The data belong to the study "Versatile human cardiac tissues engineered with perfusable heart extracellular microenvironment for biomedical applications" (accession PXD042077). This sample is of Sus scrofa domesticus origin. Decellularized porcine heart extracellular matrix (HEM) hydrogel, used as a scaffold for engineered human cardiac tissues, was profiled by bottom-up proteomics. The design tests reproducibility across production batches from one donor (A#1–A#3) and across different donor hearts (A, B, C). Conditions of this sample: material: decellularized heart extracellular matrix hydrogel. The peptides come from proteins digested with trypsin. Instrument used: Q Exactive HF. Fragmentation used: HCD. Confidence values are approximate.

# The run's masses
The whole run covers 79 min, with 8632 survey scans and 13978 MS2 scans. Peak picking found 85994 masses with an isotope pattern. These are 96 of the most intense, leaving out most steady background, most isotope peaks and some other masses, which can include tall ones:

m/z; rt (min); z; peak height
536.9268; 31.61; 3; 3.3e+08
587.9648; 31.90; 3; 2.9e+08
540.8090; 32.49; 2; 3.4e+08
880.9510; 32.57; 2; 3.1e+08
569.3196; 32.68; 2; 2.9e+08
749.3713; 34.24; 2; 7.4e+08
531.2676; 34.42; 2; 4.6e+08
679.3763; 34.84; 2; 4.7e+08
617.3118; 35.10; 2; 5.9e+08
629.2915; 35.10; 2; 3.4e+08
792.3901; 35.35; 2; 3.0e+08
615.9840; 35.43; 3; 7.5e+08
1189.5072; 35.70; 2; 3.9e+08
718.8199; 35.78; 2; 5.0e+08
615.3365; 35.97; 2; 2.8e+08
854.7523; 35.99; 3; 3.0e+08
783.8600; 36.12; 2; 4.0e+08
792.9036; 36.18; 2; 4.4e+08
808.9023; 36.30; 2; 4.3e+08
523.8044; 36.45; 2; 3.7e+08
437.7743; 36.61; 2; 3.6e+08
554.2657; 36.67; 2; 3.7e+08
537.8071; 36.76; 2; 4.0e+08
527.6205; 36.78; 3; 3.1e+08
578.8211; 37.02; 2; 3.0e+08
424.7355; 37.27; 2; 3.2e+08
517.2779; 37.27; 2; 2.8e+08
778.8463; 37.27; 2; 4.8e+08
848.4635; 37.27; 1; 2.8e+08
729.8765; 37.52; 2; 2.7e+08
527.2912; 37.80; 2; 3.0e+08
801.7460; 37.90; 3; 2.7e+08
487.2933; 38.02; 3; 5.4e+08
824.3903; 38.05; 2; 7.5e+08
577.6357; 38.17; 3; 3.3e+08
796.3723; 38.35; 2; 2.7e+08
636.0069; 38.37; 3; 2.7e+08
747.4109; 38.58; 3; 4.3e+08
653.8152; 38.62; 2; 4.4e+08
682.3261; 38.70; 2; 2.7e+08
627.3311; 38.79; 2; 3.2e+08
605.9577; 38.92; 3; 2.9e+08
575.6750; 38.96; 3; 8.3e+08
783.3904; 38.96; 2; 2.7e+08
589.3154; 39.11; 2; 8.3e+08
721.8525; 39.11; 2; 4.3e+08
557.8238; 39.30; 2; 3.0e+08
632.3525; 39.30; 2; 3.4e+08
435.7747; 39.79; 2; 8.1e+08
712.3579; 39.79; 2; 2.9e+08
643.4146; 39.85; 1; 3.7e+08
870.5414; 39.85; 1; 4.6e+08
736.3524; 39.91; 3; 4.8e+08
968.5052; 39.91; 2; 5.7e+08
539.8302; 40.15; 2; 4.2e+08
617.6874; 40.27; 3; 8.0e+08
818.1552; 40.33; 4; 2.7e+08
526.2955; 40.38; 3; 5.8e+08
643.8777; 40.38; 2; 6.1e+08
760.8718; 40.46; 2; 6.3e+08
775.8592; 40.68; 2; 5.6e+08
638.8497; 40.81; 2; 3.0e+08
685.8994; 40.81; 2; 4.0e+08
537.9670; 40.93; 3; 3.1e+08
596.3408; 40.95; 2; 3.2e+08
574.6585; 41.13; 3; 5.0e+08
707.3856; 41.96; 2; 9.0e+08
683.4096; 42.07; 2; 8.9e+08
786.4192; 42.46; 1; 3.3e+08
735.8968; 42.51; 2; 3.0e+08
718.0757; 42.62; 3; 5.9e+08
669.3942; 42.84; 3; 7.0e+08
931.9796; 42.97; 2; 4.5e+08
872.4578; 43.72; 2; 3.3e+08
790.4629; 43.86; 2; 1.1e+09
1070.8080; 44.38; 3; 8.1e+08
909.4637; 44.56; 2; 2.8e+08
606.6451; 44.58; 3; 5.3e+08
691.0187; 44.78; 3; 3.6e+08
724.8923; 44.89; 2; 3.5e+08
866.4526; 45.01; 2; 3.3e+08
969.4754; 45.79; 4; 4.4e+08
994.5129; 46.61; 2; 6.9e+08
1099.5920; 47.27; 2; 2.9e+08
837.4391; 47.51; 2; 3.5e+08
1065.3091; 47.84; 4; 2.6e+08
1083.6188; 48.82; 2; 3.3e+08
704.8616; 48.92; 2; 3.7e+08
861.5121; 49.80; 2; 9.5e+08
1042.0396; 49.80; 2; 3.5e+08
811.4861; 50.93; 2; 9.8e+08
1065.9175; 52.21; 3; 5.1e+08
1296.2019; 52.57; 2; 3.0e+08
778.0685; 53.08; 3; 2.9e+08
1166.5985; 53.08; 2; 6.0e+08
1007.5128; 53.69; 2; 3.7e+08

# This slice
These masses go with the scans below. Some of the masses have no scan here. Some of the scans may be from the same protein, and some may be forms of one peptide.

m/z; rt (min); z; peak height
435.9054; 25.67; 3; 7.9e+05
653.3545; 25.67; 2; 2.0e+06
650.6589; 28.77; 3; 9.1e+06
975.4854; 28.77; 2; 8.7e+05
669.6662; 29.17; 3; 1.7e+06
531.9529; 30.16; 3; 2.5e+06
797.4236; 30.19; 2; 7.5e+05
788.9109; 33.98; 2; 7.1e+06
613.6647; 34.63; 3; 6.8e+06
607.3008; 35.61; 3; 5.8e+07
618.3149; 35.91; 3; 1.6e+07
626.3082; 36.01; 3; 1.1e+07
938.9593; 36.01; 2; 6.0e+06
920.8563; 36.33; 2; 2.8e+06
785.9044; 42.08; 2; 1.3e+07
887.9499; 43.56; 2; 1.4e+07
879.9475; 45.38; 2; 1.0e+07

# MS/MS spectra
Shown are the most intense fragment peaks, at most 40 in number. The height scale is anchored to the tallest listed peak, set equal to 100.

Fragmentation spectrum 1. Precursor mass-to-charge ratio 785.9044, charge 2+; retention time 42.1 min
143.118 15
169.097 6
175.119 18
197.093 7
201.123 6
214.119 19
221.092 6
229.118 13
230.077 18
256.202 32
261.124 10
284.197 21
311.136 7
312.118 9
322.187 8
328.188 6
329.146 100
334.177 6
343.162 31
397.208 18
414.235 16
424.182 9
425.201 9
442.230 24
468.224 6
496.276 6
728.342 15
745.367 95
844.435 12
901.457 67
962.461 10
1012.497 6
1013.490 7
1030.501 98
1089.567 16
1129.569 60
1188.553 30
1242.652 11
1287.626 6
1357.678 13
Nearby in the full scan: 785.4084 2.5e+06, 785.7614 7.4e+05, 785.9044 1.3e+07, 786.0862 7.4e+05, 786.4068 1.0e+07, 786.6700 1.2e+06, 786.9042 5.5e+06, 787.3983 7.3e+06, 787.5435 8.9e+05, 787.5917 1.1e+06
Matched peaks:
175.119,y1 +R
322.187,y2 +F
745.367,y5 +PYY
844.435,y6 +V
901.457,y7 +G
1030.501,y8 +E
1129.569,y9 +V
1242.652,y10 +L
1357.678,y11 +D
214.119,b2 +VN
329.146,b3 +D
442.230,b4 +L
468.224,y3-NH3
728.342,y5-NH3
1012.497,y8-H2O
197.093,b2-NH3
311.136,b3-H2O
312.118,b3-NH3
425.201,b4-NH3
414.235,a4
201.123,int. DL-CO
229.118,int. DL
230.077,int. ND
261.124,int. PY
328.188,int. DLV
343.162,int. NDL
Candidate: VNDLVEGVPYYFR [strong]

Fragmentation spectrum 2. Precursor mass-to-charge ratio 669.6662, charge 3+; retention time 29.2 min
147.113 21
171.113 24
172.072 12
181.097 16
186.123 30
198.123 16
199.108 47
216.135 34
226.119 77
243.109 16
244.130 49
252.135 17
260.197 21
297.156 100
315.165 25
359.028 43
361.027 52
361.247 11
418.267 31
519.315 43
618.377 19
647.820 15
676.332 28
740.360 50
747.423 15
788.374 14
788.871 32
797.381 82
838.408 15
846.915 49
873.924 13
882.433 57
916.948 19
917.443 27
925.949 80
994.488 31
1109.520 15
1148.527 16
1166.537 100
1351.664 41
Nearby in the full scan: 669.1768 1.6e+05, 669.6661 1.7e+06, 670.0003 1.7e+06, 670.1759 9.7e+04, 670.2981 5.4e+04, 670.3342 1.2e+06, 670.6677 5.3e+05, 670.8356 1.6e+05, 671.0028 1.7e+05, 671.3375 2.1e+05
Matched peaks:
147.113,y1 +K
260.197,y2 +I
361.247,y3 +T
418.267,y4 +G
519.315,y5 +T
618.377,y6 +V
747.423,y7 +E
994.488,y9 +SC(+57.02)
1109.520,y10 +D
1166.537,y11 +G
647.820,y12++ +K
1351.664,y13 +G
676.332,y13++
740.360,y15++ +GA
797.381,y16++ +N
846.915,y17++ +V
882.433,y18++ +A
925.949,y19++ +S
244.130,b2 +(+57.02)-VS
315.165,b3 +A
1148.527,y11-H2O
788.374,y16-H2O++
788.871,y16-NH3++
838.408,y17-NH3++
873.924,y18-NH3++
916.948,y19-H2O++
917.443,y19-NH3++
226.119,b2-H2O
297.156,b3-H2O
216.135,a2
171.113,int. AV
172.072,int. NG
186.123,int. GK
243.109,int. NGA
Candidate: (+57.02)-VSAVNGAGKGDSC(+57.02)EVTGTIK [strong]

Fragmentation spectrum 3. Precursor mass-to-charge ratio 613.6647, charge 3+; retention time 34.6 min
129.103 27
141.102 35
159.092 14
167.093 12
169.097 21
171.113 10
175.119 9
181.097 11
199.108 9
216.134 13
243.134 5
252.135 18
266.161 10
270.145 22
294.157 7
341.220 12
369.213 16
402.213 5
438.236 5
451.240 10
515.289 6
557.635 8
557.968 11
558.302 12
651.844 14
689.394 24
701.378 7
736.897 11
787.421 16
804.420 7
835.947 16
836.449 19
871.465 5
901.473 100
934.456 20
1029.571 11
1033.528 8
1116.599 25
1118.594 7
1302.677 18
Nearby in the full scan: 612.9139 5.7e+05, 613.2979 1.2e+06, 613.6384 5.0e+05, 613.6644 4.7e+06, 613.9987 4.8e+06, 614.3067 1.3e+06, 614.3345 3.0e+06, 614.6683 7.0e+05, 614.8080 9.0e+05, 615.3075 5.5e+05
Matched peaks:
175.119,y1 +R
689.394,y6
804.420,y7 +D
901.473,y8 +P
451.240,y8++
1029.571,y9 +K
515.289,y9++
1116.599,y10 +S
1302.677,y11 +W
651.844,y11++
701.378,y12++ +V
736.897,y13++ +A
787.421,y14++ +T
835.947,y15++ +P
557.635,y15+++
871.465,y16++ +A
169.097,b2 +PA
438.236,b5 +PTA
141.102,a2
171.113,int. AV
181.097,int. PT-H2O
199.108,int. PT
216.134,int. SK
252.135,int. APT-H2O
270.145,int. APT
369.213,int. PTAV
402.213,int. WSK
159.092,imm(W)
557.968,y15+++ isotope
558.302,y15+++ 2nd isotope
836.449,y15++ isotope
Candidate: PAPTAVWSKPDSNLSIR [very strong]

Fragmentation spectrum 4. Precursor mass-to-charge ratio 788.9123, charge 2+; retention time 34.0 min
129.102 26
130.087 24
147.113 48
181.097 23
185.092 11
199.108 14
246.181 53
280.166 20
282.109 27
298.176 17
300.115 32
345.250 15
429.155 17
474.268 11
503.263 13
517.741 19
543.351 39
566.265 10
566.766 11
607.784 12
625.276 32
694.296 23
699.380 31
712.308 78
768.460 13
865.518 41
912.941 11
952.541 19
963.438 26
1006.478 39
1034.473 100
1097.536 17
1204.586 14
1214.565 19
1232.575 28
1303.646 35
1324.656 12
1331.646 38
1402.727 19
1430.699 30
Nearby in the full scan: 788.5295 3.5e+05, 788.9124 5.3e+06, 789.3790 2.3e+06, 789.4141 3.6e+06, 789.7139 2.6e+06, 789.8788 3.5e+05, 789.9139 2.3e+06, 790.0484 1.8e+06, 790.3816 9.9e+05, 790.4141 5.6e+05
Matched peaks:
147.113,y1 +K
246.181,y2 +V
345.250,y3 +V
543.351,y5 +PT
768.460,y8 +PGA
865.518,y9 +P
952.541,y10 +S
300.115,b2 +C(+39.99)R
429.155,b3 +E
625.276,b5 +PV
712.308,b6 +S
963.438,b9 +PPG
1034.473,b10 +A
517.741,b10++
566.265,b11++ +P
1232.575,b12 +T
1331.646,b13 +V
1430.699,b14 +V
129.102,y1-H2O
130.087,y1-NH3
694.296,b6-H2O
1214.565,b12-H2O
607.784,b12-H2O++
1006.478,a10
1204.586,a12
1303.646,a13
181.097,int. PT-H2O
185.092,int. SP
199.108,int. PT
280.166,int. PTV-H2O
298.176,int. PTV
566.766,b11++ isotope
Candidate: C(+39.99)REPVSPPGAPTVVK [moderate]

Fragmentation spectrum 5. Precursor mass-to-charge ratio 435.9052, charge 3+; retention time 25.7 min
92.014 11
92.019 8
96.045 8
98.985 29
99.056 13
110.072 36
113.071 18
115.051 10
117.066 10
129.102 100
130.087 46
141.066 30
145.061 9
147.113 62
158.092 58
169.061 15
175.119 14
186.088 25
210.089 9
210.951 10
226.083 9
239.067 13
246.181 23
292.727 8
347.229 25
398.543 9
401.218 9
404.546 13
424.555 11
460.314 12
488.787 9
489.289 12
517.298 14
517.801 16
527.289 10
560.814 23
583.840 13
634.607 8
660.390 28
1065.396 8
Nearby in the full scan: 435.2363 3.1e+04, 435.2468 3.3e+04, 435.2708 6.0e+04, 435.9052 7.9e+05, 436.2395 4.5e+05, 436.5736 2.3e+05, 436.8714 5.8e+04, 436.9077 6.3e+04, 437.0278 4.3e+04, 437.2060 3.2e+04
Matched peaks:
147.113,y1 +K
246.181,y2 +V
347.229,y3 +T
460.314,y4 +I
660.390,y6 +AE
488.787,y9++ +STK
517.298,y10++ +G
560.814,y11++ +S
186.088,b2 +NA
129.102,y1-H2O
130.087,y1-NH3
169.061,b2-NH3
158.092,a2
117.066,int. SG-CO
145.061,int. SG
517.801,y10++ isotope
Candidate: NASGSTKAEITVK [very strong]

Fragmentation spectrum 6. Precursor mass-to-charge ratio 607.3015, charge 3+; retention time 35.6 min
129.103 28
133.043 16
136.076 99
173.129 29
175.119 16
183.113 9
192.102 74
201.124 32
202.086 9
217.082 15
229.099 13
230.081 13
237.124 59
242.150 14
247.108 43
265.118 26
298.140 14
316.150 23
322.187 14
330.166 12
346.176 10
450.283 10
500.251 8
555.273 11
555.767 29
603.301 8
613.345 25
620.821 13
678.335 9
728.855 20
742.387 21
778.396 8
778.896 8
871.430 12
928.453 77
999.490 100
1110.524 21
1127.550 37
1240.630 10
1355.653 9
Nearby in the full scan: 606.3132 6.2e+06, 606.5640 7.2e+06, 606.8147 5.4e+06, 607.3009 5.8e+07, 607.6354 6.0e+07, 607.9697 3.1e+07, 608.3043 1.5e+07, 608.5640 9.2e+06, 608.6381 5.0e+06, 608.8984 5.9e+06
Matched peaks:
175.119,y1 +R
322.187,y2 +F
450.283,y3 +K
613.345,y4 +Y
742.387,y5 +E
871.430,y6 +E
928.453,y7 +G
999.490,y8 +A
500.251,y8++
1127.550,y9 +Q
1240.630,y10 +L
620.821,y10++
1355.653,y11 +D
678.335,y11++
728.855,y12++ +T
778.396,y13++ +V
265.118,b2 +YT
1110.524,y9-NH3
555.273,y9-H2O++
555.767,y9-NH3++
247.108,b2-H2O
346.176,b3-H2O
237.124,a2
173.129,int. TV-CO
183.113,int. TV-H2O
201.124,int. TV
217.082,int. TD
242.150,int. LQ
298.140,int. VTD-H2O
316.150,int. VTD
330.166,int. TDL
136.076,imm(Y)
778.896,y13++ isotope
Candidate: YTVTDLQAGEEYKFR [very strong]

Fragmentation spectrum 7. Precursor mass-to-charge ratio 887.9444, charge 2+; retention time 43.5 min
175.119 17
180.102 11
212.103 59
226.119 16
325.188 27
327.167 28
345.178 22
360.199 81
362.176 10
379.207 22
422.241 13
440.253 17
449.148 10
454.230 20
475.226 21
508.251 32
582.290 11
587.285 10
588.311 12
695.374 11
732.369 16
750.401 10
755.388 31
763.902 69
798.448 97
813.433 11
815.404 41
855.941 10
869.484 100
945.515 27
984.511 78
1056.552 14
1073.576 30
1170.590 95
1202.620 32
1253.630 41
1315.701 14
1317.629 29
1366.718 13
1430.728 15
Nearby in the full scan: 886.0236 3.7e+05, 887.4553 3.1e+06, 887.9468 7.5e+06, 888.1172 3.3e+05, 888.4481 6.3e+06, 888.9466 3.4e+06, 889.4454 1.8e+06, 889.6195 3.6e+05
Matched peaks:
175.119,y1 +R
360.199,y4 +GGA
475.226,y5 +D
588.311,y6 +L
798.448,y8 +PL
869.484,y9 +A
984.511,y10 +D
1170.590,y11 +W
1317.629,y12 +M(+15.99)
345.178,b4
1253.630,y12-CH4SO
1366.718,y13-CH4SO
226.119,b3-H2O
327.167,b4-H2O
440.253,b5-H2O
587.285,b6-H2O
855.941,p-CH4SO++
362.176,int. TLM(+15.99)
449.148,int. M(+15.99)WD
Candidate: GSVTLM(+15.99)WDAPLLDGGAR [very strong]

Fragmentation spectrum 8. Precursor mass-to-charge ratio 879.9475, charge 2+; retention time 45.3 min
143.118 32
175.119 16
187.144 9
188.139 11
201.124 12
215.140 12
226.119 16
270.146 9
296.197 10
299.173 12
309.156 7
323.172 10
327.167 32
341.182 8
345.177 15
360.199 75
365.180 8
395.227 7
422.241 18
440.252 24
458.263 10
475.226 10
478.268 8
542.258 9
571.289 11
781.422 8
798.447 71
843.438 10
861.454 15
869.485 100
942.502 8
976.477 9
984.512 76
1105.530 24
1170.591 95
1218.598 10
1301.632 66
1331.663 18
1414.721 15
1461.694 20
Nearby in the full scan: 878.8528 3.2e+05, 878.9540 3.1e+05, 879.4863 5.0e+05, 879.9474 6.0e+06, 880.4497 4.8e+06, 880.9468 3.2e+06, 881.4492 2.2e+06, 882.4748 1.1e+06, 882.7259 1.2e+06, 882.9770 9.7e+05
Compared with scan 7, this peptide measures about 15.99 Da lighter. Recurring here: that scan's b4, y1, y4, y5, y8, y9, y10 and y11. Moved by the same mass: scan 7's y12 to 1301.632.
Matched peaks:
175.119,y1 +R
360.199,y4 +GGA
475.226,y5 +D
798.447,y8 +PLL
869.485,y9 +A
984.512,y10 +D
1170.591,y11 +W
1301.632,y12 +M
1414.721,y13 +L
345.177,b4
458.263,b5 +L
781.422,y8-NH3
226.119,b3-H2O
327.167,b4-H2O
440.252,b5-H2O
571.289,b6-H2O
187.144,int. TL-CO
201.124,int. VT
215.140,int. TL
Candidate: GSVTLMWDAPLLDGGAR [very strong]

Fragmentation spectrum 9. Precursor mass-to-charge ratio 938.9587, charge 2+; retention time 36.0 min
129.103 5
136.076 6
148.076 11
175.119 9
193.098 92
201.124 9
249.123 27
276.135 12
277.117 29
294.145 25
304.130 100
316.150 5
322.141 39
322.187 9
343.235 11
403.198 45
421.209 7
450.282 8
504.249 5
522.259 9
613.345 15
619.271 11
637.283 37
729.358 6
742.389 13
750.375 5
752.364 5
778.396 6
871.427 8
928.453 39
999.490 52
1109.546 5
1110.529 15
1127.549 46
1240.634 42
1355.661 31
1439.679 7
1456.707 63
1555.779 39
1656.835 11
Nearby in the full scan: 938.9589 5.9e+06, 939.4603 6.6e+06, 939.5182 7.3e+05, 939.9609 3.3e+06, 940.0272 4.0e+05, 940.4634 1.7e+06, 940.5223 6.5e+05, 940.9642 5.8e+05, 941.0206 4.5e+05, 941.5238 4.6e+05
Relative to scan 6, this peptide measures about 57.02 Da heavier. Recurring here: scan 6's y5, y6, y7, y8, y9, y10, y11 and y13++. Moved by the same mass: that scan's b2 to 322.141.
Matched peaks:
175.119,y1 +R
322.187,y2 +F
450.282,y3 +K
613.345,y4 +Y
742.389,y5 +E
871.427,y6 +E
928.453,y7 +G
999.490,y8 +A
1127.549,y9 +Q
1240.634,y10 +L
1355.661,y11 +D
1456.707,y12 +T
1555.779,y13 +V
778.396,y13++
1656.835,y14 +T
322.141,b2 +(+57.02)-YT
421.209,b3 +V
522.259,b4 +T
637.283,b5 +D
1109.546,y9-H2O
1110.529,y9-NH3
1439.679,y12-NH3
304.130,b2-H2O
403.198,b3-H2O
504.249,b4-H2O
619.271,b5-H2O
193.098,a1
294.145,a2
201.124,int. TV
316.150,int. VTD
136.076,imm(Y)
Candidate: (+57.02)-YTVTDLQAGEEYKFR [strong]

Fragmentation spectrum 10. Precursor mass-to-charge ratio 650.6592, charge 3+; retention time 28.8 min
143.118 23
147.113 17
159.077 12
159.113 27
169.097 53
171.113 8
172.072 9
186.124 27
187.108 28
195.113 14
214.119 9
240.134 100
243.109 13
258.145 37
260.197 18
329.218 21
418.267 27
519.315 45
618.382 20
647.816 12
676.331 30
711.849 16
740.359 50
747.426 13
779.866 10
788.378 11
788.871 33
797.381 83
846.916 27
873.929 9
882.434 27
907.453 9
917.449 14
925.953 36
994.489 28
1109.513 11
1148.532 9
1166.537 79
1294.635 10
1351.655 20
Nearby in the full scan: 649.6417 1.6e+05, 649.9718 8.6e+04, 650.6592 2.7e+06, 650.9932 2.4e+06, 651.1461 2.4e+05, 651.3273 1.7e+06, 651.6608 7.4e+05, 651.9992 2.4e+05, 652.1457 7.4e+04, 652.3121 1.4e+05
Compared with scan 2, the neutral mass is about 57.02 Da lighter. The peaks in common include scan 2's y12++, y13, y13++, y15++, y16++, y17++, y18++ and y19++. Moved by the same mass: scan 2's b2 to 187.108, b3 to 258.145.
Matched peaks:
147.113,y1 +K
260.197,y2 +I
418.267,y4 +GT
519.315,y5 +T
618.382,y6 +V
747.426,y7 +E
907.453,y8 +C(+57.02)
994.489,y9 +S
1109.513,y10 +D
1166.537,y11 +G
1294.635,y12 +K
647.816,y12++
1351.655,y13 +G
676.331,y13++
711.849,y14++ +A
740.359,y15++ +G
797.381,y16++ +N
846.916,y17++ +V
882.434,y18++ +A
925.953,y19++ +S
187.108,b2 +VS
258.145,b3 +A
1148.532,y11-H2O
788.378,y16-H2O++
788.871,y16-NH3++
873.929,y18-NH3++
169.097,b2-H2O
240.134,b3-H2O
159.113,a2
143.118,int. AV-CO
159.077,int. SA
171.113,int. AV
172.072,int. NG
186.124,int. GK
214.119,int. VN
243.109,int. NGA
Candidate: VSAVNGAGKGDSC(+57.02)EVTGTIK [very strong]

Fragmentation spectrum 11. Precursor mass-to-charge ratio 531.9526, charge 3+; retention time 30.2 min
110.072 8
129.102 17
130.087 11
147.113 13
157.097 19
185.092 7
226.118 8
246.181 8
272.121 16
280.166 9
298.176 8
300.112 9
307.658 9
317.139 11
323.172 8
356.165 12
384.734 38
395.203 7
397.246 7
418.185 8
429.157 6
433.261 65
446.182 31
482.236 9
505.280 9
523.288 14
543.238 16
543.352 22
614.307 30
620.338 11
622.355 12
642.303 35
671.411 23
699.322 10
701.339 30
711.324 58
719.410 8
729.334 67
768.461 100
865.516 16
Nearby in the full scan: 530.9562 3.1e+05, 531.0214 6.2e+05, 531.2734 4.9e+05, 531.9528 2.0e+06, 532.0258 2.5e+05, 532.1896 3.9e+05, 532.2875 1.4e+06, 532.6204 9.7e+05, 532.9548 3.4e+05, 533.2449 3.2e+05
Matched peaks:
147.113,y1 +K
246.181,y2 +V
543.352,y5 +PTV
671.411,y7 +GA
768.461,y8 +P
384.734,y8++
865.516,y9 +P
433.261,y9++
317.139,b2 +C(+57.02)R
446.182,b3 +E
543.238,b4 +P
272.121,b4++
642.303,b5 +V
729.334,b6 +S
129.102,y1-H2O
130.087,y1-NH3
300.112,b2-NH3
429.157,b3-NH3
711.324,b6-H2O
356.165,b6-H2O++
418.185,a3
614.307,a5
701.339,a6
157.097,int. SP-CO
185.092,int. SP
226.118,int. PGA
280.166,int. PTV-H2O
298.176,int. PTV
323.172,int. PPGA
397.246,int. PTVV
523.288,int. PGAPTV
Candidate: C(+57.02)REPVSPPGAPTVVK [very strong]

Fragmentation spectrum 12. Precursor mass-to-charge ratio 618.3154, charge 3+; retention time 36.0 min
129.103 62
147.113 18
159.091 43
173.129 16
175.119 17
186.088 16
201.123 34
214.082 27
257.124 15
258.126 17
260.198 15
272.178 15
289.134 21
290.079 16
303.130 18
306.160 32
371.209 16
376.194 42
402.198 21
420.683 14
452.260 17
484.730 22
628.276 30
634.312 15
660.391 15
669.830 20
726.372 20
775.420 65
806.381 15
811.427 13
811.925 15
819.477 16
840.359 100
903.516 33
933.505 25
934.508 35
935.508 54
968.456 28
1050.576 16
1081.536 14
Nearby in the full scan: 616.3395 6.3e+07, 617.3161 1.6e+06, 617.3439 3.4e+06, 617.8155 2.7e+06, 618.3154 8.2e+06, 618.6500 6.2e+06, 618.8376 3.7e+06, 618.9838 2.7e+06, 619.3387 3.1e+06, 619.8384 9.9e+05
Matched peaks:
175.119,y1 +R
376.194,y4 +GGS
628.276,y6 +HD
840.359,y8 +PD
420.683,y8++
968.456,y9 +K
484.730,y9++
1081.536,y10 +L
634.312,y11++ +W
669.830,y12++ +A
726.372,y13++ +L
811.427,y15++ +AV
303.130,b3 +(+57.02)-SSA
402.198,b4 +V
214.082,b2-H2O
371.209,int. LAW
159.091,imm(W)
811.925,y15++ isotope
Candidate: (+57.02)-SSAVLAWLKPDHDGGSR [moderate]

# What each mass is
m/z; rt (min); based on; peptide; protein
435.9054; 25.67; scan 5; NASGSTKAEITVK; Titin (A0A8D0P1X1)
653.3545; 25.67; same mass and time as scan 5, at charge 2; NASGSTKAEITVK; Titin (A0A8D0P1X1)
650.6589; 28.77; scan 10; VSAVNGAGKGDSC(+57.02)EVTGTIK; Titin (A0A8D0P1X1)
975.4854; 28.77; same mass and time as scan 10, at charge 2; VSAVNGAGKGDSC(+57.02)EVTGTIK; Titin (A0A8D0P1X1)
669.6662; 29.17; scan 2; (+57.02)-VSAVNGAGKGDSC(+57.02)EVTGTIK; Titin (A0A8D0P1X1)
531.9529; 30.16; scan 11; C(+57.02)REPVSPPGAPTVVK; Titin (A0A8D0P1X1)
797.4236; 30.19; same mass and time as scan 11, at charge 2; C(+57.02)REPVSPPGAPTVVK; Titin (A0A8D0P1X1)
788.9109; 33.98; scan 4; C(+39.99)REPVSPPGAPTVVK (uncertain); Titin (A0A8D0P1X1), if the peptide is right
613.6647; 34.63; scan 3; PAPTAVWSKPDSNLSIR; Titin (A0A8D0P1X1)
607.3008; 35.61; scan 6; YTVTDLQAGEEYKFR; Titin (A0A8D0P1X1)
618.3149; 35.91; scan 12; (+57.02)-SSAVLAWLKPDHDGGSR (uncertain); Titin (A0A8D0P1X1), if the peptide is right
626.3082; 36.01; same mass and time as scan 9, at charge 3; (+57.02)-YTVTDLQAGEEYKFR; Titin (A0A8D0P1X1)
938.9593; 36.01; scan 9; (+57.02)-YTVTDLQAGEEYKFR; Titin (A0A8D0P1X1)
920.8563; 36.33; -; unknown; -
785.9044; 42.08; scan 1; VNDLVEGVPYYFR; Titin (A0A8D0P1X1)
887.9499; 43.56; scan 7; GSVTLM(+15.99)WDAPLLDGGAR; Titin (A0A8D0P1X1)
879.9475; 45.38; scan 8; GSVTLMWDAPLLDGGAR; Titin (A0A8D0P1X1)

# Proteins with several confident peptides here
- Scans 1, 2, 3, 5, 6, 7, 8, 9, 10 and 11: 7 peptides of Titin (A0A8D0P1X1). These scans cover residues 21643-21655, 21855-21869, 21921-21955, 21993-22009, 22071-22087 and 22117-22129 of its 27034 residues. Scans 4 and 12 may belong here too.